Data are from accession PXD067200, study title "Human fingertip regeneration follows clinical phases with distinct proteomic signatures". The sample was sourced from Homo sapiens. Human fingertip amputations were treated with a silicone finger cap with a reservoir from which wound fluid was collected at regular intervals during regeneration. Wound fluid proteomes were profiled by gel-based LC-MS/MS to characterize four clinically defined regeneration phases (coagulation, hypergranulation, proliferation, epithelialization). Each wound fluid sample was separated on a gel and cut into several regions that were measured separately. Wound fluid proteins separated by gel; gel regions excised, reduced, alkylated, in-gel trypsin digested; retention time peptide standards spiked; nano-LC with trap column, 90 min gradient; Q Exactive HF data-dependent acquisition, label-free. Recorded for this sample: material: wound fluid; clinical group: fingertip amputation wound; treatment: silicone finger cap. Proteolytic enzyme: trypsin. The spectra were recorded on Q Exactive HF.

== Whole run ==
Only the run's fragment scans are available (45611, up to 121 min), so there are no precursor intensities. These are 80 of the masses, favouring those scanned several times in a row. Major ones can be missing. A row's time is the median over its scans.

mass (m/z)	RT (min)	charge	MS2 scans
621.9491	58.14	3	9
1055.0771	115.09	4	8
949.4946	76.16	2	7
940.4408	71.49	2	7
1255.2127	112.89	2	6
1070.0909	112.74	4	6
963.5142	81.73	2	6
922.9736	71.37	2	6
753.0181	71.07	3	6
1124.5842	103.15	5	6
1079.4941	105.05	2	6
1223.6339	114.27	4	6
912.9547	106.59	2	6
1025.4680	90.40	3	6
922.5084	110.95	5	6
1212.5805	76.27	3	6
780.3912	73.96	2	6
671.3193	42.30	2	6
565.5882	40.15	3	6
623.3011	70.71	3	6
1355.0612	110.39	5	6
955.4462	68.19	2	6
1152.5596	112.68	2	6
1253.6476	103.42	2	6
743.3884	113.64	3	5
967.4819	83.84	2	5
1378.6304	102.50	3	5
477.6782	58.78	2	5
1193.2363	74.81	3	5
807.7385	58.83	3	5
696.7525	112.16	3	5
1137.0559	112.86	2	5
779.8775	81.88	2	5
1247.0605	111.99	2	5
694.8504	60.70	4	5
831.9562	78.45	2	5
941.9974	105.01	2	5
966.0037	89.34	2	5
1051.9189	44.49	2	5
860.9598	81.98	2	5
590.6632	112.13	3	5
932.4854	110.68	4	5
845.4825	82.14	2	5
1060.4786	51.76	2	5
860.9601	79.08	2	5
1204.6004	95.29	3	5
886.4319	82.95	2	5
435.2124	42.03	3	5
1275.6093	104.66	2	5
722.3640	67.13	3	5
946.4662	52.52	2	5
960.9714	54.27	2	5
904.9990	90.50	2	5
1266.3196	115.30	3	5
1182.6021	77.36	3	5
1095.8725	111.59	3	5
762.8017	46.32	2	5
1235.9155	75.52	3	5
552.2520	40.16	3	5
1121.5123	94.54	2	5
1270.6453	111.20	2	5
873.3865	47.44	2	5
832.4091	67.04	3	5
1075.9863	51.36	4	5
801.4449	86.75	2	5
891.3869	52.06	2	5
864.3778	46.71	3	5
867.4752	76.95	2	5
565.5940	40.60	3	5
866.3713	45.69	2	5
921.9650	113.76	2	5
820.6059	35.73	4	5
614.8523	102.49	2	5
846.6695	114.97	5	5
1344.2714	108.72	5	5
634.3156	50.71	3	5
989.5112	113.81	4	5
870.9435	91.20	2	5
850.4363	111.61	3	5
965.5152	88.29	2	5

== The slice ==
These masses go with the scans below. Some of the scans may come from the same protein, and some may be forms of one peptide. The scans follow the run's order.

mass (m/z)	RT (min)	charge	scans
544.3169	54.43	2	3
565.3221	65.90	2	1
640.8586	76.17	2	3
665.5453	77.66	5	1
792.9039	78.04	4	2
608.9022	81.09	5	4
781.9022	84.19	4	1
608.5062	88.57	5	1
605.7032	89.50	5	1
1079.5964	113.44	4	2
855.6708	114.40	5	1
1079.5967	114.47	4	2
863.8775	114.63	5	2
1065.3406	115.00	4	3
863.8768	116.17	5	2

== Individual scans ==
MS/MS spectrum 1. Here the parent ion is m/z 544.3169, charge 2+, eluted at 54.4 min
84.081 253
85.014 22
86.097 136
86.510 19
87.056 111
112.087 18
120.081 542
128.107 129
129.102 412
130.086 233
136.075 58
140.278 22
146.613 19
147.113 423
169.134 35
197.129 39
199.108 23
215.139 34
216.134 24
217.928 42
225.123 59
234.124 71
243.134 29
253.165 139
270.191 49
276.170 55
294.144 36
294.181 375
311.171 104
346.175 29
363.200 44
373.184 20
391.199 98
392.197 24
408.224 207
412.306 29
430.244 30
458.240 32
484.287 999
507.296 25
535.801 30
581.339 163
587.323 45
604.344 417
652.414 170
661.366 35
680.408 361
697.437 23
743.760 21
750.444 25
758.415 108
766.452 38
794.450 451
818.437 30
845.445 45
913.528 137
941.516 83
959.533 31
Labelled peaks:
| m/z | ion |
|---|---|
| 84.081 | Imm-K-NH3 |
| 86.097 | Imm-L/I |
| 87.056 | Imm-N |
| 112.087 | Imm-R-NH3 |
| 120.081 | Imm-F |
| 129.102 | y1-H2O |
| 130.086 | y1-NH3 |
| 147.113 | y1 |
| 169.134 | internal PV-CO |
| 197.129 | internal PV |
| 253.165 | b2-NH3 |
| 270.191 | b2 |
| 276.170 | y2-H2O |
| 294.181 | y2 |
| 311.171 | internal PVN |
| 391.199 | y3-NH3 |
| 408.224 | y3 |
| 458.240 | internal PVNF |
| 484.287 | b4 |
| 507.296 | y4 |
| 535.801 | precursor-NH3^2 |
| 581.339 | b5 |
| 587.323 | y5-NH3 |
| 604.344 | y5 |
| 652.414 | a6 |
| 680.408 | b6 |
| 766.452 | a7 |
| 794.450 | b7 |
| 818.437 | y7 |
| 913.528 | a8 |
| 941.516 | b8 |
Candidate: LRVDPVNFK
Confidence: very strong, 99%
From: Hemoglobin subunit alpha (HBA1, P69905) (or a close relative)

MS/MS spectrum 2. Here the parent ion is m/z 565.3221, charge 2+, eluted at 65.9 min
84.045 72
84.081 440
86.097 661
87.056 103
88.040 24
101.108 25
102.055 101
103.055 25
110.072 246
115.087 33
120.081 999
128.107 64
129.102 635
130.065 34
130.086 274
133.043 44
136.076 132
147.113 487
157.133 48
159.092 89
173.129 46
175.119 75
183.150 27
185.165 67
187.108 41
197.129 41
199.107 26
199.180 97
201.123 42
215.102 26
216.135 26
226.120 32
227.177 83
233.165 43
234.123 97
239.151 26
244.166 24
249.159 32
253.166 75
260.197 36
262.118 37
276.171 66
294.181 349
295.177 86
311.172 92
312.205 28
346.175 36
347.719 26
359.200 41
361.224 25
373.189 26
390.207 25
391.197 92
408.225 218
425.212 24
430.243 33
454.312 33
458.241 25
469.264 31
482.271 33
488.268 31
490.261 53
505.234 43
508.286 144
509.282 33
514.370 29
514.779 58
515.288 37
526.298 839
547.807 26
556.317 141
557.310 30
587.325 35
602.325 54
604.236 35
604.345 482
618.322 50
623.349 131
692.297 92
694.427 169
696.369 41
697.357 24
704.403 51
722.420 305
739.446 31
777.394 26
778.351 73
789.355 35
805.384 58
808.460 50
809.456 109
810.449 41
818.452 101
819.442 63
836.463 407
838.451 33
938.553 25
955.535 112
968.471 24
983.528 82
Compared with scan 1, the neutral mass is about 42.01 Da heavier. The peaks in common include that scan's y1, y2, y3 and y5. Moved by the same mass: scan 1's b2 to 312.205, b4 to 526.298, b5 to 623.349, b6 to 722.420, b7 to 836.463.
Labelled peaks:
| m/z | ion |
|---|---|
| 84.081 | Imm-K-NH3 |
| 86.097 | Imm-L/I |
| 87.056 | Imm-N |
| 88.040 | Imm-D |
| 101.108 | Imm-K |
| 120.081 | Imm-F |
| 128.107 | a1 |
| 129.102 | y1-H2O |
| 130.086 | y1-NH3 |
| 147.113 | y1 |
| 187.108 | internal VD-CO |
| 197.129 | internal PV |
| 215.102 | internal VD |
| 234.123 | internal NF-CO |
| 262.118 | internal NF |
| 276.171 | y2-H2O |
| 294.181 | y2 |
| 295.177 | b2-NH3 |
| 311.172 | internal PVN |
| 312.205 | b2 |
| 391.197 | y3-NH3 |
| 408.225 | y3 |
| 458.241 | internal PVNF |
| 490.261 | y4-NH3 |
| 508.286 | b4-H2O |
| 526.298 | b4 |
| 556.317 | precursor-H2O^2 |
| 587.325 | y5-NH3 |
| 604.345 | y5 |
| 623.349 | b5 |
| 694.427 | a6 |
| 704.403 | b6-H2O |
| 722.420 | b6 |
| 819.442 | b7-NH3 |
| 836.463 | b7 |
| 955.535 | a8 |
| 983.528 | b8 |
Candidate: (+42.01)-LRVDPVNFK
Confidence: strong, 85%
Close rivals: something unlisted - very weak, 15%
From: Hemoglobin subunit alpha (HBA1, P69905) (or a close relative)

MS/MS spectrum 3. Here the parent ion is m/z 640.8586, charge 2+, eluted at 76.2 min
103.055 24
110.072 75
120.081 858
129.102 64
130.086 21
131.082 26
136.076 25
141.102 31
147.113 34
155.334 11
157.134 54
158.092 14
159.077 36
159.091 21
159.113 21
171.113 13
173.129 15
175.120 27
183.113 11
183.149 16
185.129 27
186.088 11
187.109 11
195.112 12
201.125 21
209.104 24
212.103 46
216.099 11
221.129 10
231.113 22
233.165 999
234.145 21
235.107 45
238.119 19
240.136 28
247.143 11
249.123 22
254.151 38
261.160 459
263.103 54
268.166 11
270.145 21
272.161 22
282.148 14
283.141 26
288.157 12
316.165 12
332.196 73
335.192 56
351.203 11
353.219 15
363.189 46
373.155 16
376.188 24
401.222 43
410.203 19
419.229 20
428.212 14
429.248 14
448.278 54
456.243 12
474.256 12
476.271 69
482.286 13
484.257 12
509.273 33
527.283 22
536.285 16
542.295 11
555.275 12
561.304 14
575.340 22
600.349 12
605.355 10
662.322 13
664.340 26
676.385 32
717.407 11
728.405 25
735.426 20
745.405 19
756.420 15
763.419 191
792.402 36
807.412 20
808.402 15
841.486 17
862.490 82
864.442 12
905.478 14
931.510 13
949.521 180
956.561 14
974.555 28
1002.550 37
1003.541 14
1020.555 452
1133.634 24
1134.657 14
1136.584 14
Labelled peaks:
| m/z | ion |
|---|---|
| 120.081 | Imm-F |
| 129.102 | y1-H2O |
| 130.086 | y1-NH3 |
| 131.082 | internal AS-CO |
| 147.113 | y1 |
| 157.134 | internal LA-CO |
| 159.077 | internal AS |
| 159.113 | internal SV-CO |
| 173.129 | internal TV-CO |
| 183.113 | internal TV-H2O |
| 185.129 | internal LA |
| 187.109 | internal SV |
| 201.125 | internal TV |
| 233.165 | a2 |
| 234.145 | y2 |
| 254.151 | internal LAS-H2O |
| 261.160 | b2 |
| 270.145 | internal VST-H2O |
| 272.161 | internal LAS |
| 288.157 | internal VST |
| 332.196 | b3 |
| 363.189 | y3 |
| 401.222 | b4-H2O |
| 419.229 | b4 |
| 476.271 | y4 |
| 575.340 | y5 |
| 676.385 | y6 |
| 745.405 | y7-H2O |
| 763.419 | y7 |
| 862.490 | y8 |
| 931.510 | y9-H2O |
| 949.521 | y9 |
| 1002.550 | y10-H2O |
| 1020.555 | y10 |
| 1133.634 | y11 |
Candidate: FLASVSTVLT(+27.99)SK
Confidence: moderate, 75%
Close rivals: FLASVSTVLTS(+27.99)K - very weak, 5%; FLASVST(+27.99)VLTSK - very weak, 5%; something unlisted - very weak, 15%
The site of the modification is ambiguous.
From: Hemoglobin subunit alpha (HBA1, P69905) (or a close relative)

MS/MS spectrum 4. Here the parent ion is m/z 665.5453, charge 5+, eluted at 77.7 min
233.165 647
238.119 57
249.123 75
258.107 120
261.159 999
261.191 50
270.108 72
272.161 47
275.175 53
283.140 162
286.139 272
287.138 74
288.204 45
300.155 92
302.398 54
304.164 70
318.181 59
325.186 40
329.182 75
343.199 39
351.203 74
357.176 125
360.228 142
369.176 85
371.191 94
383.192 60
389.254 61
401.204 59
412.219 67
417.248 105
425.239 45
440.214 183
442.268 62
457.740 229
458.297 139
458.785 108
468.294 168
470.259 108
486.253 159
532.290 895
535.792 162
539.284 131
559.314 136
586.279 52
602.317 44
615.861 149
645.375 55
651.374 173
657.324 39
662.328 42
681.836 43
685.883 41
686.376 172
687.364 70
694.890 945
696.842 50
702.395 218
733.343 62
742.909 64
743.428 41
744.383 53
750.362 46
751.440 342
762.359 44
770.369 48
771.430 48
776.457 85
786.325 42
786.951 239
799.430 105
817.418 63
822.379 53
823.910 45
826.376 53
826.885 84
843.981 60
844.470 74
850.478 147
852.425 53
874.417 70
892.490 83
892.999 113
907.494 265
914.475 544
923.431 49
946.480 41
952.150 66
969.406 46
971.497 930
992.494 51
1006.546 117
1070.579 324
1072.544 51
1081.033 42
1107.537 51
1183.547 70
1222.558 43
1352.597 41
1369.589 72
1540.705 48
Labelled peaks:
| m/z | ion |
|---|---|
| 286.139 | b3 |
| 288.204 | y2 |
| 329.182 | a4 |
| 357.176 | b4 |
| 442.268 | a5 |
| 458.785 | y7^2 |
| 470.259 | b5 |
| 532.290 | b11^2 |
| 686.376 | y12-H2O^2 |
| 696.842 | b14^2 |
| 742.909 | y13-H2O^2 |
| 770.369 | b15^2 |
| 844.470 | y15^2 |
| 892.999 | y16^2 |
| 952.150 | y26^3 |
| 1072.544 | y19-H2O^2 |
Candidate: VADALTNAVAHVDDM(+15.99)PNALSALSDLHAHK(+42.01)LR
Confidence: very weak, 25%
Close rivals: something unlisted - moderate, 75%
From: Hemoglobin subunit alpha (HBA1, P69905) (or a close relative), if the peptide is right

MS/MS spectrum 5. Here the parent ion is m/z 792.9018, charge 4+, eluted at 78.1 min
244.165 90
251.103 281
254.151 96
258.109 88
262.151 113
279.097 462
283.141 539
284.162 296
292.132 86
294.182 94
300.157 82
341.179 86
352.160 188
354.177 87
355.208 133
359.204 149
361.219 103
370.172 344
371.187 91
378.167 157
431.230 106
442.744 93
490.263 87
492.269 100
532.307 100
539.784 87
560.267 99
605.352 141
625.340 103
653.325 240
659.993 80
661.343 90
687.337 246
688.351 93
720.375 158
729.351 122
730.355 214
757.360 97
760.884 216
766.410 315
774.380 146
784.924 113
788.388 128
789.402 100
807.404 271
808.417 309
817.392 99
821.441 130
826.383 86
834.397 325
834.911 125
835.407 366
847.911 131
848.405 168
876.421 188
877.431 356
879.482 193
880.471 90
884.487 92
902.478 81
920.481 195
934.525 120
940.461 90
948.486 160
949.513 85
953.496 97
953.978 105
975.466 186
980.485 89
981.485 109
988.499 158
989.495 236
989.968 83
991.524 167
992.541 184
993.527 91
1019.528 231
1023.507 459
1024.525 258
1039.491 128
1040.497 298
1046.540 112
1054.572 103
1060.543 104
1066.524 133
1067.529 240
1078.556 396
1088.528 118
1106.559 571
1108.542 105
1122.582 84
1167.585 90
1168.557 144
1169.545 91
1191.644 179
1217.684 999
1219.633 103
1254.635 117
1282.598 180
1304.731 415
Labelled peaks:
| m/z | ion |
|---|---|
| 258.109 | internal ADA |
| 283.141 | internal PNA |
| 300.157 | internal DAL |
| 352.160 | internal HVD |
| 355.208 | y3 |
| 442.744 | b9^2 |
| 492.269 | y4 |
| 605.352 | y5 |
| 659.993 | y18^3 |
| 688.351 | b20^3 |
| 720.375 | y6 |
| 729.351 | y20^3 |
| 760.884 | b15^2 |
| 788.388 | precursor-H2O^4 |
| 817.392 | y7-H2O |
| 834.397 | b16^2 |
| 835.407 | y7 |
| 884.487 | b9 |
| 948.486 | y8 |
| 975.466 | b19^2 |
| 1019.528 | y9 |
| 1023.507 | b20-NH3^2 |
| 1054.572 | b11 |
| 1066.524 | b21-H2O^2 |
| 1088.528 | y10-H2O |
| 1106.559 | y10 |
| 1167.585 | b23^2 |
| 1169.545 | y22-H2O^2 |
| 1191.644 | b12 |
| 1219.633 | y11 |
| 1282.598 | b25^2 |
Candidate: KVADALTNAVAHVDDM(+15.99)PNALSALS(+27.99)DLHAHK
Confidence: moderate, 80%
Close rivals: something unlisted - very weak, 20%
From: Hemoglobin subunit alpha (HBA1, P69905) (or a close relative), if the peptide is right

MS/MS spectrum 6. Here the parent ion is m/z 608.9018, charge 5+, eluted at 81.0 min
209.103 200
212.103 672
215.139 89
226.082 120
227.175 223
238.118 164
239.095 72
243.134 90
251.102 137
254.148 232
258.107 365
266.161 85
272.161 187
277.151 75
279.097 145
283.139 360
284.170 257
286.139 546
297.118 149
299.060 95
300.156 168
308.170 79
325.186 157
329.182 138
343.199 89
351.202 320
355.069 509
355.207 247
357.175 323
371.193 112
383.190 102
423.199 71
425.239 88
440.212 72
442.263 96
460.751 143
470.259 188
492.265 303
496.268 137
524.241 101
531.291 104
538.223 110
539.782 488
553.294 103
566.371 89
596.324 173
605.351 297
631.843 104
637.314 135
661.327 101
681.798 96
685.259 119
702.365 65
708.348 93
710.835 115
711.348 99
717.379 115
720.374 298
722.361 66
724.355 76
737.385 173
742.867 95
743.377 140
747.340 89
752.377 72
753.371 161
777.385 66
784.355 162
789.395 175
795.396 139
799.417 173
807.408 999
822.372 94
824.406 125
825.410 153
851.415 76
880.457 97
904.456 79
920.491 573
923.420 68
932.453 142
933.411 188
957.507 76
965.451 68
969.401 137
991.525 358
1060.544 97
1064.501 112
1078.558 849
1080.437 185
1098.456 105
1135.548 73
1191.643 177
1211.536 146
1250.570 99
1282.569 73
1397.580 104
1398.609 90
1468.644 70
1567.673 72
Labelled peaks:
| m/z | ion |
|---|---|
| 209.103 | internal AH |
| 212.103 | internal PN |
| 215.139 | internal LT(+27.99)-CO |
| 243.134 | internal LT(+27.99) |
| 254.148 | internal ALS-H2O |
| 258.107 | internal ADA |
| 266.161 | y2-H2O |
| 272.161 | internal ALS |
| 283.139 | internal PNA |
| 284.170 | y2 |
| 286.139 | b3 |
| 300.156 | internal DAL |
| 308.170 | internal VAH |
| 329.182 | a4 |
| 355.207 | y3 |
| 357.175 | b4 |
| 371.193 | internal ADAL |
| 423.199 | internal AHVD |
| 442.263 | a5 |
| 460.751 | y8^2 |
| 470.259 | b5 |
| 492.265 | y4 |
| 496.268 | y9^2 |
| 539.782 | y10^2 |
| 596.324 | y11^2 |
| 605.351 | y5 |
| 631.843 | y12^2 |
| 702.365 | y6-H2O |
| 710.835 | b14^2 |
| 720.374 | y6 |
| 737.385 | y14^2 |
| 784.355 | b15^2 |
| 789.395 | y7-H2O |
| 807.408 | y7 |
| 920.491 | y8 |
| 965.451 | b28^3 |
| 991.525 | y9 |
| 1060.544 | y10-H2O |
| 1078.558 | y10 |
| 1191.643 | y11 |
Candidate: VADALT(+27.99)NAVAHVDDM(+15.99)PNALSALSDLHAHK
Confidence: weak, 40%
Close rivals: something unlisted - weak, 60%
From: Hemoglobin subunit alpha (HBA1, P69905) (or a close relative), if the peptide is right

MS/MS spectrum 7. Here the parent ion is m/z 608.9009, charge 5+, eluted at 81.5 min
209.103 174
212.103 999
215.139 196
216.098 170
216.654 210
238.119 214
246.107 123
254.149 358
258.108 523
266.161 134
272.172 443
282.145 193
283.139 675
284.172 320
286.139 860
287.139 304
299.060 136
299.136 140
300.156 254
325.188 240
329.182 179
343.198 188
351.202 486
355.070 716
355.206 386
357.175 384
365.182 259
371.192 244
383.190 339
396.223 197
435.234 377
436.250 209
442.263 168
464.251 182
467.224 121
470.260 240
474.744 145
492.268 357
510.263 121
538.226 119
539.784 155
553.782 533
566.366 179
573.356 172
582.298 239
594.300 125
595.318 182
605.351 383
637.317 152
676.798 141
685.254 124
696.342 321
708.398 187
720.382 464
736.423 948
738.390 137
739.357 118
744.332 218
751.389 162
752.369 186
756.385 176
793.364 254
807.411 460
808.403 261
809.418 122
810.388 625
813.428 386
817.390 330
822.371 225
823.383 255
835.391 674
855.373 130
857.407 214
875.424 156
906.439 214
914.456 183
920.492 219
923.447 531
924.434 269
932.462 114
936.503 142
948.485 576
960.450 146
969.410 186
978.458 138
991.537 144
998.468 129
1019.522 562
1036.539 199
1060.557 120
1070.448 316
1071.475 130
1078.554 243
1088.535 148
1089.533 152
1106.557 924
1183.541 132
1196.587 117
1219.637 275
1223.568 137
Labelled peaks:
| m/z | ion |
|---|---|
| 258.108 | internal ADA |
| 266.161 | y2-H2O |
| 283.139 | internal PNA |
| 284.172 | y2 |
| 286.139 | b3 |
| 300.156 | internal DAL |
| 329.182 | a4 |
| 343.198 | internal ALSA |
| 355.206 | y3 |
| 357.175 | b4 |
| 371.192 | internal ADAL |
| 396.223 | internal PNAL |
| 442.263 | a5 |
| 470.260 | b5 |
| 474.744 | y8^2 |
| 492.268 | y4 |
| 510.263 | y9^2 |
| 553.782 | y10^2 |
| 605.351 | y5 |
| 720.382 | y6 |
| 739.357 | b8-NH3 |
| 751.389 | y14^2 |
| 756.385 | b8 |
| 817.390 | y7-H2O |
| 835.391 | y7 |
| 948.485 | y8 |
| 1019.522 | y9 |
| 1088.535 | y10-H2O |
| 1089.533 | y10-NH3 |
| 1106.557 | y10 |
| 1219.637 | y11 |
Candidate: VADALTNAVAHVDDM(+15.99)PNALSALS(+27.99)DLHAHK
Confidence: moderate, 80%
Close rivals: VADALTNAVAH(+15.99)VDDMPNALSALS(+27.99)DLHAHK - very weak, 5%; something unlisted - very weak, 15%
The site of the modification is ambiguous.
From: Hemoglobin subunit alpha (HBA1, P69905) (or a close relative)

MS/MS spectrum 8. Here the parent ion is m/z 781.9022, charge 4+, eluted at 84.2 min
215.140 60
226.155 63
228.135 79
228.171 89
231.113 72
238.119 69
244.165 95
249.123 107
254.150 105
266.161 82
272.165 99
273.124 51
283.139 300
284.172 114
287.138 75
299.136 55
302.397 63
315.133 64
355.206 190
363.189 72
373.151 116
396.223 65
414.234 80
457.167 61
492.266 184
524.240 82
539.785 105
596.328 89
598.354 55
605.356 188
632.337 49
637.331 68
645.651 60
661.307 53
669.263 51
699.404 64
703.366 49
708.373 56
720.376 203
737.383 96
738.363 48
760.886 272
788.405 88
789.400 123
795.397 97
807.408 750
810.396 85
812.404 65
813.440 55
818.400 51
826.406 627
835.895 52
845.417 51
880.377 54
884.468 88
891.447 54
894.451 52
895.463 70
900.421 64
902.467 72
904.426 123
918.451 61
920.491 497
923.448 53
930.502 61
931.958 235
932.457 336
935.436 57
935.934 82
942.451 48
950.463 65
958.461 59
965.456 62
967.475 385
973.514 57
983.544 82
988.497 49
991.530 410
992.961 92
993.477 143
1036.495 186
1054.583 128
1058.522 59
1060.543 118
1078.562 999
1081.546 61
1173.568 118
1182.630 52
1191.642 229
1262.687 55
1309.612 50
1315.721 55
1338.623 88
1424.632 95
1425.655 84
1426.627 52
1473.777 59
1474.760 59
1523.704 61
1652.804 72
Labelled peaks:
| m/z | ion |
|---|---|
| 215.140 | internal LT |
| 228.171 | b2 |
| 266.161 | y2-H2O |
| 283.139 | internal PNA |
| 284.172 | y2 |
| 355.206 | y3 |
| 396.223 | b4-H2O |
| 414.234 | b4 |
| 492.266 | y4 |
| 539.785 | y10^2 |
| 596.328 | b12^2 |
| 598.354 | b6 |
| 605.356 | y5 |
| 699.404 | b7 |
| 703.366 | b14^2 |
| 720.376 | y6 |
| 737.383 | y14^2 |
| 760.886 | b15^2 |
| 789.400 | y7-H2O |
| 807.408 | y7 |
| 813.440 | b8 |
| 826.406 | b16^2 |
| 884.468 | b9 |
| 902.467 | y8-H2O |
| 920.491 | y8 |
| 923.448 | b18-NH3^2 |
| 931.958 | b18^2 |
| 932.457 | b18^2 M+1 |
| 958.461 | b19-H2O^2 |
| 967.475 | b19^2 |
| 973.514 | y9-H2O |
| 983.544 | b10 |
| 991.530 | y9 |
| 1054.583 | b11 |
| 1058.522 | b21-H2O^2 |
| 1060.543 | y10-H2O |
| 1078.562 | y10 |
| 1191.642 | b12 |
| 1262.687 | y12 |
| 1473.777 | y14 |
Candidate: KVADALTNAVAHVDDMPNALSALSDLHAHK
Confidence: very strong, 99%
From: Hemoglobin subunit alpha (HBA1, P69905) (or a close relative)

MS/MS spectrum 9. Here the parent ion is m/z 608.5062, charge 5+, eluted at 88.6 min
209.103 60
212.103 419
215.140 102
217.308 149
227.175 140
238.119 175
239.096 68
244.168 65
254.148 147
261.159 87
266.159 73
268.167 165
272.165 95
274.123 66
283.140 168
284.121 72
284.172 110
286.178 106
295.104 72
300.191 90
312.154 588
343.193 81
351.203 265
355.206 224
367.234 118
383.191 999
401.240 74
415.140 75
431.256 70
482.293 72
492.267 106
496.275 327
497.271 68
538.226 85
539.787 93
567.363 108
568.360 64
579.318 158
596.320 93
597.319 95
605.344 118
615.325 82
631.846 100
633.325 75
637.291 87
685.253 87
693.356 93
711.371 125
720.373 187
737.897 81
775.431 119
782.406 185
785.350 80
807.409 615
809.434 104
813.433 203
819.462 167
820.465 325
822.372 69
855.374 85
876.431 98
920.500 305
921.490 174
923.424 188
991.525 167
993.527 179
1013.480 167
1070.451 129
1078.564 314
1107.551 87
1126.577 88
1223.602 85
Compared with scan 8, the neutral mass is about 86.09 Da lighter. Shared peaks include scan 8's y4, y5, y6, y7, y8, y9, y10 and y10^2.
Labelled peaks:
| m/z | ion |
|---|---|
| 209.103 | internal AH |
| 212.103 | internal PN |
| 215.140 | internal LT |
| 266.159 | y2-H2O |
| 283.140 | internal PNA |
| 284.172 | y2 |
| 312.154 | b3 |
| 355.206 | y3 |
| 383.191 | b4 |
| 492.267 | y4 |
| 496.275 | b5 |
| 539.787 | y10^2 |
| 579.318 | b6-H2O |
| 596.320 | y11^2 |
| 597.319 | b6 |
| 605.344 | y5 |
| 631.846 | y12^2 |
| 693.356 | b7-H2O |
| 711.371 | b7 |
| 720.373 | y6 |
| 782.406 | b8 |
| 807.409 | y7 |
| 920.500 | y8 |
| 991.525 | y9 |
| 1078.564 | y10 |
| 1107.551 | b22-H2O^2 |
Candidate: (+26.02)-VADALTNAVAHVDDM(+15.99)PNALSALSDLHAHK
Confidence: moderate, 80%
Close rivals: (+26.02)-VADALTNAVAH(+15.99)VDDMPNALSALSDLHAHK - very weak, 5%; something unlisted - very weak, 15%
The site of the modification is ambiguous.
From: Hemoglobin subunit alpha (HBA1, P69905) (or a close relative)

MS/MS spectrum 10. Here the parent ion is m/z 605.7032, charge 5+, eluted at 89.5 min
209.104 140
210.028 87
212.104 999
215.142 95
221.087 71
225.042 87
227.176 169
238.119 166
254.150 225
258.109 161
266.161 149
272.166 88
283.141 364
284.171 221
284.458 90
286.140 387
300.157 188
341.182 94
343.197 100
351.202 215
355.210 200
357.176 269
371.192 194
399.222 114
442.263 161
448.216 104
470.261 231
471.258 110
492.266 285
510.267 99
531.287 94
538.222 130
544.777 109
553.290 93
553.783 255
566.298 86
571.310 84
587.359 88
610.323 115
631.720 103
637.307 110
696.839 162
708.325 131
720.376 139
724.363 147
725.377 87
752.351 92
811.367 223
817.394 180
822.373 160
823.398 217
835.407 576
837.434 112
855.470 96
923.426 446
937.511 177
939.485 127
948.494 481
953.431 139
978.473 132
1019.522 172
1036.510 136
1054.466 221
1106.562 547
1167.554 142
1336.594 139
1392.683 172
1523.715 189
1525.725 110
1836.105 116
Compared with scan 8, the neutral mass is about 100.10 Da lighter. The peaks in common include scan 8's y2, y3, y4 and y6.
Labelled peaks:
| m/z | ion |
|---|---|
| 209.104 | internal AH |
| 212.104 | internal PN |
| 258.109 | internal ADA |
| 266.161 | y2-H2O |
| 283.141 | internal PNA |
| 284.171 | y2 |
| 286.140 | b3 |
| 300.157 | internal DAL |
| 343.197 | internal ALSA |
| 355.210 | y3 |
| 357.176 | b4 |
| 371.192 | internal ADAL |
| 442.263 | a5 |
| 470.261 | b5 |
| 492.266 | y4 |
| 510.267 | y9^2 |
| 544.777 | y10-H2O^2 |
| 553.290 | b6-H2O |
| 553.783 | y10^2 |
| 571.310 | b6 |
| 610.323 | y11^2 |
| 696.839 | b14^2 |
| 720.376 | y6 |
| 817.394 | y7-H2O |
| 835.407 | y7 |
| 837.434 | b9-H2O |
| 855.470 | b9 |
| 923.426 | y17-NH3^2 |
| 948.494 | y8 |
| 1019.522 | y9 |
| 1106.562 | y10 |
| 1392.683 | b14 |
| 1523.715 | b15 |
Candidate: VADALTNAVAHVDDMPNALSALS(+27.99)DLHAHK
Confidence: strong, 90%
From: Hemoglobin subunit alpha (HBA1, P69905) (or a close relative)

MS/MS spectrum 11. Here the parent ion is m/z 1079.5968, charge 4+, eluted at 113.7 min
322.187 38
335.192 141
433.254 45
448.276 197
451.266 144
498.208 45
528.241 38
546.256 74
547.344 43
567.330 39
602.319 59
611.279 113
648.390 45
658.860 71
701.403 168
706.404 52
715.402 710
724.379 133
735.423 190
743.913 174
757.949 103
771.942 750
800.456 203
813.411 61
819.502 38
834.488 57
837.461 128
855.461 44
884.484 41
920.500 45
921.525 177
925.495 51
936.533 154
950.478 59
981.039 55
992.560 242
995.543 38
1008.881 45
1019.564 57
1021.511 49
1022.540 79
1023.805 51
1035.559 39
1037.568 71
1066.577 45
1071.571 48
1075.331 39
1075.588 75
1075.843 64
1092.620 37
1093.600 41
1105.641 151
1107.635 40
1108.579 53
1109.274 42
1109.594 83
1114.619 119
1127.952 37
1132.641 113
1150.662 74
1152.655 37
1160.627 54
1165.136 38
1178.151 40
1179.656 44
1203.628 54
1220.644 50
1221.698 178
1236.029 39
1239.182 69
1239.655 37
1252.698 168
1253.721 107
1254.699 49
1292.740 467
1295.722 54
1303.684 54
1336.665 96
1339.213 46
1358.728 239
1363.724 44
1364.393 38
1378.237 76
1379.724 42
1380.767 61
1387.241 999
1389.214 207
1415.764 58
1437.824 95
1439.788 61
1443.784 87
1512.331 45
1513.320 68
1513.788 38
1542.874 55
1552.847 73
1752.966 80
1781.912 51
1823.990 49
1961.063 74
Labelled peaks:
| m/z | ion |
|---|---|
| 322.187 | internal AHL |
| 335.192 | y3 |
| 433.254 | b4-H2O |
| 448.276 | y4 |
| 451.266 | b4 |
| 498.208 | internal LSHC(+57.02) |
| 546.256 | internal PAEFT |
| 547.344 | y5 |
| 648.390 | y6 |
| 706.404 | b13-H2O^2 |
| 715.402 | b13^2 |
| 724.379 | b6 |
| 735.423 | y7 |
| 771.942 | b14^2 |
| 834.488 | y8 |
| 837.461 | b7 |
| 920.500 | b17^2 |
| 921.525 | y9 |
| 936.533 | b8 |
| 981.039 | y18^2 |
| 992.560 | y10 |
| 1019.564 | b9-H2O |
| 1035.559 | b19-H2O^2 |
| 1037.568 | b9 |
| 1075.331 | precursor-NH3^4 |
| 1075.588 | precursor-NH3^4 M+1 |
| 1075.843 | precursor-NH3^4 M+2 |
| 1093.600 | y31^3 |
| 1105.641 | y11 |
| 1114.619 | y21^2 |
| 1132.641 | b10-H2O |
| 1150.662 | b10 |
| 1165.136 | y22^2 |
| 1178.151 | b22^2 |
| 1221.698 | b11 |
| 1252.698 | y12 |
| 1292.740 | b12 |
| 1363.724 | y38^3 |
| 1378.237 | y26-H2O^2 |
| 1387.241 | y26^2 |
| 1437.824 | y13 |
| 1443.784 | y27^2 |
| 1512.331 | y28^2 |
| 1542.874 | b14 |
| 1552.847 | y14 |
| 1752.966 | y16 |
| 1823.990 | y17 |
| 1961.063 | y18 |
Candidate: LLSHC(+57.02)LLVTLAAHLPAEFTPAVHASLDK(+57.02)FLASVSTVLTSK
Confidence: strong, 85%
Close rivals: LLSHC(+57.02)LLVTLAAHLPAEFTPAVHASLD(+57.02)KFLASVSTVLTSK - very weak, 5%
The site of the modification is ambiguous.
From: Hemoglobin subunit alpha (HBA1, P69905) (or a close relative)

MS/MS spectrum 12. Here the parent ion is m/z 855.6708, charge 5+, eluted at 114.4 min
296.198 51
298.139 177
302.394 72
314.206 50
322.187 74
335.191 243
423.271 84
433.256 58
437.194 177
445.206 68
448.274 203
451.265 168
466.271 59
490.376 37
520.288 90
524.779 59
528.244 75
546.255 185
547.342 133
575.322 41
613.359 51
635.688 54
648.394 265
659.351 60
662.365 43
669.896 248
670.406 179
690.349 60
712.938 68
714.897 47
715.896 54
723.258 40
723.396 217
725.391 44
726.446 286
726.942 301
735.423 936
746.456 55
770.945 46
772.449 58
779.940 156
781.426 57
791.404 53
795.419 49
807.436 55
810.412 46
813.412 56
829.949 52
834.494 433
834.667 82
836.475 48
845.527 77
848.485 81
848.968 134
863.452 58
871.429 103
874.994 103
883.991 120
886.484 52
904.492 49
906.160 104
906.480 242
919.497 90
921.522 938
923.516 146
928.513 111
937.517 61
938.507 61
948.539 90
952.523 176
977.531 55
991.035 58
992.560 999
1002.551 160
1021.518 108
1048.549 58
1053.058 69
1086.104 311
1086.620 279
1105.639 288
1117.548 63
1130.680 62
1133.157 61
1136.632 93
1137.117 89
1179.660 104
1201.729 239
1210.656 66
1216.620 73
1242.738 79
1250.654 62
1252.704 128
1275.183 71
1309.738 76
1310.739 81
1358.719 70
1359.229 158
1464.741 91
Labelled peaks:
| m/z | ion |
|---|---|
| 296.198 | b3-H2O |
| 298.139 | internal PAE |
| 314.206 | b3 |
| 335.191 | y3 |
| 423.271 | a4 |
| 433.256 | b4-H2O |
| 445.206 | internal PAEF |
| 448.274 | y4 |
| 451.265 | b4 |
| 520.288 | b14^3 |
| 546.255 | internal PAEFT |
| 547.342 | y5 |
| 648.394 | y6 |
| 723.396 | b13^2 |
| 735.423 | y7 |
| 770.945 | b14-H2O^2 |
| 779.940 | b14^2 |
| 834.494 | y8 |
| 848.485 | y16^2 |
| 874.994 | y17-H2O^2 |
| 883.991 | y17^2 |
| 904.492 | y9-NH3 |
| 906.160 | y26^3 |
| 919.497 | b17-H2O^2 |
| 921.522 | y9 |
| 928.513 | b17^2 |
| 952.523 | y18^2 |
| 992.560 | y10 |
| 1086.104 | y21^2 |
| 1105.639 | y11 |
| 1252.704 | y12 |
| 1358.719 | y26^2 |
| 1359.229 | y26^2 M+1 |
Candidate: LLSHC(+57.02)LLVTLAAH(+15.99)LPAEFTPAVHASLDKFLASVSTVLTSK
Confidence: very weak, 30%
Close rivals: something unlisted - moderate, 70%
From: Hemoglobin subunit alpha (HBA1, P69905) (or a close relative), if the peptide is right

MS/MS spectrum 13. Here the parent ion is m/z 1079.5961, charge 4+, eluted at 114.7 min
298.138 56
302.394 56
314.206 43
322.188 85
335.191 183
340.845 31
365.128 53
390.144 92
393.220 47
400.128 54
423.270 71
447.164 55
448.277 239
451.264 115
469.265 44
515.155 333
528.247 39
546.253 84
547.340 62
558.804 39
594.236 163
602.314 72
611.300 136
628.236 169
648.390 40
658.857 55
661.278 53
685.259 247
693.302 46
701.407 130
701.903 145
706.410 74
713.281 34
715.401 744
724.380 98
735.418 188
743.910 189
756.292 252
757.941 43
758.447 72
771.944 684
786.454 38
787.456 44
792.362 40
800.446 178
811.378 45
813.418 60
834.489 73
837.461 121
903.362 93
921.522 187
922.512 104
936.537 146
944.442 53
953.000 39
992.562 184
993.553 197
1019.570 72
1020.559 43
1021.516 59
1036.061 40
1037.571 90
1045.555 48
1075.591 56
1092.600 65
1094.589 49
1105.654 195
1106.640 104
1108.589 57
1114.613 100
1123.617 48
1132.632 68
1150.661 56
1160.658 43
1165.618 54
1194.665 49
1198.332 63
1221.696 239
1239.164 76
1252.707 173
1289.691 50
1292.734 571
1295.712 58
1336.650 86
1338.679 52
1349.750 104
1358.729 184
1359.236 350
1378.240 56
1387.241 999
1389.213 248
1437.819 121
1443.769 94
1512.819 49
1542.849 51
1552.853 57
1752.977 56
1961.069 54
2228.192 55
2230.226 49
Same precursor as scan 11. Recurring here: that scan's y12, y13, y14, y16, y18, y21^2, y26^2 and y27^2.
Labelled peaks:
| m/z | ion |
|---|---|
| 298.138 | internal PAE |
| 314.206 | b3 |
| 322.188 | internal AHL |
| 335.191 | y3 |
| 393.220 | internal LAAH |
| 423.270 | a4 |
| 448.277 | y4 |
| 451.264 | b4 |
| 546.253 | internal PAEFT |
| 547.340 | y5 |
| 611.300 | b5 |
| 648.390 | y6 |
| 706.410 | b13-H2O^2 |
| 715.401 | b13^2 |
| 724.380 | b6 |
| 735.418 | y7 |
| 771.944 | b14^2 |
| 834.489 | y8 |
| 837.461 | b7 |
| 921.522 | y9 |
| 936.537 | b8 |
| 992.562 | y10 |
| 1019.570 | b9-H2O |
| 1037.571 | b9 |
| 1105.654 | y11 |
| 1108.589 | b30^3 |
| 1114.613 | y21^2 |
| 1150.661 | b10 |
| 1221.696 | b11 |
| 1252.707 | y12 |
| 1292.734 | b12 |
| 1378.240 | y26-H2O^2 |
| 1387.241 | y26^2 |
| 1437.819 | y13 |
| 1443.769 | y27^2 |
| 1552.853 | y14 |
| 1752.977 | y16 |
| 1961.069 | y18 |
| 2228.192 | y21 |
Candidate: LLSHC(+57.02)LLVTLAAHLPAEFTPAVHASLDK(+57.02)FLASVSTVLTSK
Confidence: strong, 85%
Close rivals: LLSHC(+57.02)LLVTLAAHLPAEFTPAVHASLD(+57.02)KFLASVSTVLTSK - very weak, 5%
The site of the modification is ambiguous.
From: Hemoglobin subunit alpha (HBA1, P69905) (or a close relative)

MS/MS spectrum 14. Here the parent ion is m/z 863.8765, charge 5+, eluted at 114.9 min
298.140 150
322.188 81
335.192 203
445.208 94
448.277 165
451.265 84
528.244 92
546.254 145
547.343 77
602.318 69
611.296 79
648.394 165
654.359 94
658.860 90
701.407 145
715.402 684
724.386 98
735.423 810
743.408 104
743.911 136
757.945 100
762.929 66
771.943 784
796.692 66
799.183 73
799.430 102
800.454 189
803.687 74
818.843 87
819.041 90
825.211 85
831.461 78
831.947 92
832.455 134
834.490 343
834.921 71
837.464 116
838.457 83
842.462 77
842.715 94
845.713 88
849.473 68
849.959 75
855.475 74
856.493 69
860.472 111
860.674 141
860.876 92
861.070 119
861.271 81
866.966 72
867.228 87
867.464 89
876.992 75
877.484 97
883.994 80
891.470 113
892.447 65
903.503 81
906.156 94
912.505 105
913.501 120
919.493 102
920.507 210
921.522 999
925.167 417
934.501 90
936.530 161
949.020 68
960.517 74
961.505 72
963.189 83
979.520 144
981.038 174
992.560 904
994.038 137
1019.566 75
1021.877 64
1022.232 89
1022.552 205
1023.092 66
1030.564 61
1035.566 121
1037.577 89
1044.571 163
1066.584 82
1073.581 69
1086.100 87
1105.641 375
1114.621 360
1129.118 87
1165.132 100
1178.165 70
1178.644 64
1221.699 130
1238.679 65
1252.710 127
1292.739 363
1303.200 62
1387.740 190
Labelled peaks:
| m/z | ion |
|---|---|
| 298.140 | internal PAE |
| 322.188 | internal AHL |
| 335.192 | y3 |
| 445.208 | internal PAEF |
| 448.277 | y4 |
| 451.265 | b4 |
| 546.254 | internal PAEFT |
| 547.343 | y5 |
| 611.296 | b5 |
| 648.394 | y6 |
| 654.359 | y18^3 |
| 715.402 | b13^2 |
| 724.386 | b6 |
| 735.423 | y7 |
| 743.408 | y21^3 |
| 762.929 | b14-H2O^2 |
| 771.943 | b14^2 |
| 831.461 | b23^3 |
| 834.490 | y8 |
| 837.464 | b7 |
| 860.472 | precursor-NH3^5 |
| 860.674 | precursor-NH3^5 M+1 |
| 860.876 | precursor-NH3^5 M+2 |
| 861.070 | precursor-NH3^5 M+3 |
| 876.992 | y16^2 |
| 903.503 | y9-H2O |
| 912.505 | y17^2 |
| 920.507 | b17^2 |
| 921.522 | y9 |
| 925.167 | y26^3 |
| 936.530 | b8 |
| 981.038 | y18^2 |
| 992.560 | y10 |
| 994.038 | b18^2 |
| 1019.566 | b9-H2O |
| 1021.877 | b28^3 |
| 1030.564 | y19^2 |
| 1035.566 | b19-H2O^2 |
| 1037.577 | b9 |
| 1044.571 | b19^2 |
| 1105.641 | y11 |
| 1114.621 | y21^2 |
| 1165.132 | y22^2 |
| 1221.699 | b11 |
| 1238.679 | y23^2 |
| 1252.710 | y12 |
| 1292.739 | b12 |
| 1303.200 | y24^2 |
Candidate: LLSHC(+57.02)LLVTLAAHLPAEFTPAVHASLDK(+57.02)FLASVSTVLTSK
Confidence: very weak, 35%
Close rivals: LLSHC(+57.02)LLVTLAAHLPAEFTPAVHASLD(+57.02)KFLASVSTVLTSK - very weak, 20%; LLSHC(+57.02)LLVTLAAHLPAEFTPAVH(+57.02)ASLDKFLASVSTVLTSK - very weak, 15%; something unlisted - very weak, 30%
The site of the modification is ambiguous.
From: Hemoglobin subunit alpha (HBA1, P69905) (or a close relative), if the peptide is right

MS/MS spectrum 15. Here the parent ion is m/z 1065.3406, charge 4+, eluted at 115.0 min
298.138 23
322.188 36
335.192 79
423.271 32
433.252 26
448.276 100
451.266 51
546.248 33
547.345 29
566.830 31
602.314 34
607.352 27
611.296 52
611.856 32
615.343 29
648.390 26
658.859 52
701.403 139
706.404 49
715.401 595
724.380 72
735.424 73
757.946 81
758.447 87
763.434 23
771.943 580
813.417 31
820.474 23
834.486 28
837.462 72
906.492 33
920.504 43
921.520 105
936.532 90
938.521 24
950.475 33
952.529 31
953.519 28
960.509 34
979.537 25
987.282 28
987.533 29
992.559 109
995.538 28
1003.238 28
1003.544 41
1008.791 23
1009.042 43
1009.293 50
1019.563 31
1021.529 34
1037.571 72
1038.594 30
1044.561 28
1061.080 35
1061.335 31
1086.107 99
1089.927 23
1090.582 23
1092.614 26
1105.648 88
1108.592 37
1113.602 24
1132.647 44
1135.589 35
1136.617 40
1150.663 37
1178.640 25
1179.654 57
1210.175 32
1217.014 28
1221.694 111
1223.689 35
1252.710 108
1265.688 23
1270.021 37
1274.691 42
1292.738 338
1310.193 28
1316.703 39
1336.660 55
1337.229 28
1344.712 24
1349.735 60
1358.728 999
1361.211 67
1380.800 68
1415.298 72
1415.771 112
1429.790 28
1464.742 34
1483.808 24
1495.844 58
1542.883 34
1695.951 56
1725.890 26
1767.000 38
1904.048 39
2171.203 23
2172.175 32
Relative to scan 13, this peptide measures about 57.02 Da lighter. Recurring here: that scan's y5, y6, y7, y8, y9, y10, y11 and y12. Shifted by that mass: that scan's y13 to 1380.800, y14 to 1495.844, y16 to 1695.951, y18 to 1904.048, y21 to 2171.203.
Labelled peaks:
| m/z | ion |
|---|---|
| 298.138 | internal PAE |
| 322.188 | internal AHL |
| 335.192 | y3 |
| 423.271 | a4 |
| 433.252 | b4-H2O |
| 448.276 | y4 |
| 451.266 | b4 |
| 547.345 | y5 |
| 566.830 | b10-H2O^2 |
| 611.296 | b5 |
| 648.390 | y6 |
| 706.404 | b13-H2O^2 |
| 715.401 | b13^2 |
| 724.380 | b6 |
| 735.424 | y7 |
| 771.943 | b14^2 |
| 820.474 | b15^2 |
| 834.486 | y8 |
| 837.462 | b7 |
| 920.504 | b17^2 |
| 921.520 | y9 |
| 936.532 | b8 |
| 952.529 | y18^2 |
| 992.559 | y10 |
| 1008.791 | y38^4 |
| 1009.042 | y38^4 M+1 |
| 1009.293 | y38^4 M+2 |
| 1019.563 | b9-H2O |
| 1037.571 | b9 |
| 1044.561 | b19^2 |
| 1061.080 | precursor-NH3^4 |
| 1061.335 | precursor-NH3^4 M+1 |
| 1086.107 | y21^2 |
| 1105.648 | y11 |
| 1132.647 | b10-H2O |
| 1136.617 | y22^2 |
| 1150.663 | b10 |
| 1210.175 | y23^2 |
| 1221.694 | b11 |
| 1252.710 | y12 |
| 1265.688 | y24-H2O^2 |
| 1270.021 | y36^3 |
| 1274.691 | y24^2 |
| 1292.738 | b12 |
| 1310.193 | y25^2 |
| 1316.703 | b25-H2O^2 |
| 1344.712 | y38^3 |
| 1349.735 | y26-H2O^2 |
| 1358.728 | y26^2 |
| 1380.800 | y13 |
| 1429.790 | b13 |
| 1483.808 | y28^2 |
| 1495.844 | y14 |
| 1542.883 | b14 |
| 1695.951 | y16 |
| 1767.000 | y17 |
| 1904.048 | y18 |
| 2171.203 | y21 |
Candidate: LLSHC(+57.02)LLVTLAAHLPAEFTPAVHASLDKFLASVSTVLTSK
Confidence: very strong, 99%
From: Hemoglobin subunit alpha (HBA1, P69905) (or a close relative)

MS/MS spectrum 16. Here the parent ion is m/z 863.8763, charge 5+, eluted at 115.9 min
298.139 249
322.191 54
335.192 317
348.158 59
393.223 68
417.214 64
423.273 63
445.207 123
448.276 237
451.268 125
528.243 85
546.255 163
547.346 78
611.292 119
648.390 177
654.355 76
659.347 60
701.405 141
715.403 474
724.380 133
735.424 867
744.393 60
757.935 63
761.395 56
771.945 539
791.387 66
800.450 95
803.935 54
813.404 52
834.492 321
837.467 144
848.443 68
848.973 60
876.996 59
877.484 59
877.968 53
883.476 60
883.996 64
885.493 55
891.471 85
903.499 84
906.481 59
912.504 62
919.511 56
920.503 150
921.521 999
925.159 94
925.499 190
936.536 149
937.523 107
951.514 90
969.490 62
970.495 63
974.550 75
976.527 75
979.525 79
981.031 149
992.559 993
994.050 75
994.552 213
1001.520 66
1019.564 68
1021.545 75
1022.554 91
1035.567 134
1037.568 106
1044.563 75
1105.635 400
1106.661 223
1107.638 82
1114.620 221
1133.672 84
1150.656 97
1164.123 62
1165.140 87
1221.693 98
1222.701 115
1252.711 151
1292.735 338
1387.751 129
Labelled peaks:
| m/z | ion |
|---|---|
| 298.139 | internal PAE |
| 335.192 | y3 |
| 393.223 | internal LAAH |
| 417.214 | internal FTPA |
| 423.273 | a4 |
| 445.207 | internal PAEF |
| 448.276 | y4 |
| 451.268 | b4 |
| 546.255 | internal PAEFT |
| 547.346 | y5 |
| 611.292 | b5 |
| 648.390 | y6 |
| 654.355 | y18^3 |
| 715.403 | b13^2 |
| 724.380 | b6 |
| 735.424 | y7 |
| 771.945 | b14^2 |
| 834.492 | y8 |
| 837.467 | b7 |
| 876.996 | y16^2 |
| 903.499 | y9-H2O |
| 912.504 | y17^2 |
| 920.503 | b17^2 |
| 921.521 | y9 |
| 925.159 | y26^3 |
| 925.499 | y26^3 M+1 |
| 936.536 | b8 |
| 974.550 | y10-H2O |
| 981.031 | y18^2 |
| 992.559 | y10 |
| 994.050 | b18^2 |
| 1019.564 | b9-H2O |
| 1035.567 | b19-H2O^2 |
| 1037.568 | b9 |
| 1044.563 | b19^2 |
| 1105.635 | y11 |
| 1114.620 | y21^2 |
| 1150.656 | b10 |
| 1165.140 | y22^2 |
| 1221.693 | b11 |
| 1222.701 | b11 M+1 |
| 1252.711 | y12 |
| 1292.735 | b12 |
Candidate: LLSHC(+57.02)LLVTLAAHLPAEFTPAVHASLDK(+57.02)FLASVSTVLTSK
Confidence: very weak, 30%
Close rivals: LLSHC(+57.02)LLVTLAAHLPAEFTPAVH(+57.02)ASLDKFLASVSTVLTSK - very weak, 25%; LLSHC(+57.02)LLVTLAAHLPAEFTPAVHASLD(+57.02)KFLASVSTVLTSK - very weak, 20%; something unlisted - very weak, 25%
The site of the modification is ambiguous.
From: Hemoglobin subunit alpha (HBA1, P69905) (or a close relative), if the peptide is right

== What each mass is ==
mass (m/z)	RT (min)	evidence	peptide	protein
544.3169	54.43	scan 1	LRVDPVNFK	HBA1 (or a close relative)
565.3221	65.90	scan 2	(+42.01)-LRVDPVNFK	HBA1 (or a close relative)
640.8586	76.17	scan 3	FLASVSTVLT(+27.99)SK (site uncertain)	HBA1 (or a close relative)
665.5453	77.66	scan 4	VADALTNAVAHVDDM(+15.99)PNALSALSDLHAHK(+42.01)LR (only a guess)	HBA1 (or a close relative), if the peptide is right
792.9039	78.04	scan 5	KVADALTNAVAHVDDM(+15.99)PNALSALS(+27.99)DLHAHK (uncertain)	HBA1 (or a close relative), if the peptide is right
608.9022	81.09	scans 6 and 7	VADALTNAVAHVDDM(+15.99)PNALSALS(+27.99)DLHAHK (site uncertain)	HBA1 (or a close relative)
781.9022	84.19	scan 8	KVADALTNAVAHVDDMPNALSALSDLHAHK	HBA1 (or a close relative)
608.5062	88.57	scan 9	(+26.02)-VADALTNAVAHVDDM(+15.99)PNALSALSDLHAHK (site uncertain)	HBA1 (or a close relative)
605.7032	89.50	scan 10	VADALTNAVAHVDDMPNALSALS(+27.99)DLHAHK	HBA1 (or a close relative)
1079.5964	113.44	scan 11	LLSHC(+57.02)LLVTLAAHLPAEFTPAVHASLDK(+57.02)FLASVSTVLTSK (site uncertain)	HBA1 (or a close relative)
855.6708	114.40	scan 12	LLSHC(+57.02)LLVTLAAH(+15.99)LPAEFTPAVHASLDKFLASVSTVLTSK (only a guess)	HBA1 (or a close relative), if the peptide is right
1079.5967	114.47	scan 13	LLSHC(+57.02)LLVTLAAHLPAEFTPAVHASLDK(+57.02)FLASVSTVLTSK (site uncertain)	HBA1 (or a close relative)
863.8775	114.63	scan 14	LLSHC(+57.02)LLVTLAAHLPAEFTPAVHASLDK(+57.02)FLASVSTVLTSK (only a guess)	HBA1 (or a close relative), if the peptide is right
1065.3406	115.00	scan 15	LLSHC(+57.02)LLVTLAAHLPAEFTPAVHASLDKFLASVSTVLTSK	HBA1 (or a close relative)
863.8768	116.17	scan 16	LLSHC(+57.02)LLVTLAAHLPAEFTPAVHASLDK(+57.02)FLASVSTVLTSK (only a guess)	HBA1 (or a close relative), if the peptide is right

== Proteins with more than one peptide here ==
- Scans 1, 2, 3, 7, 8, 9, 10, 11, 13 and 15: 5 peptides of Hemoglobin subunit alpha (HBA1, P69905). These scans cover residues 62-140 of its 142 residues. 1 of the peptides could also come from a close relative. Scans 4, 5, 6, 12, 14 and 16 may belong here too.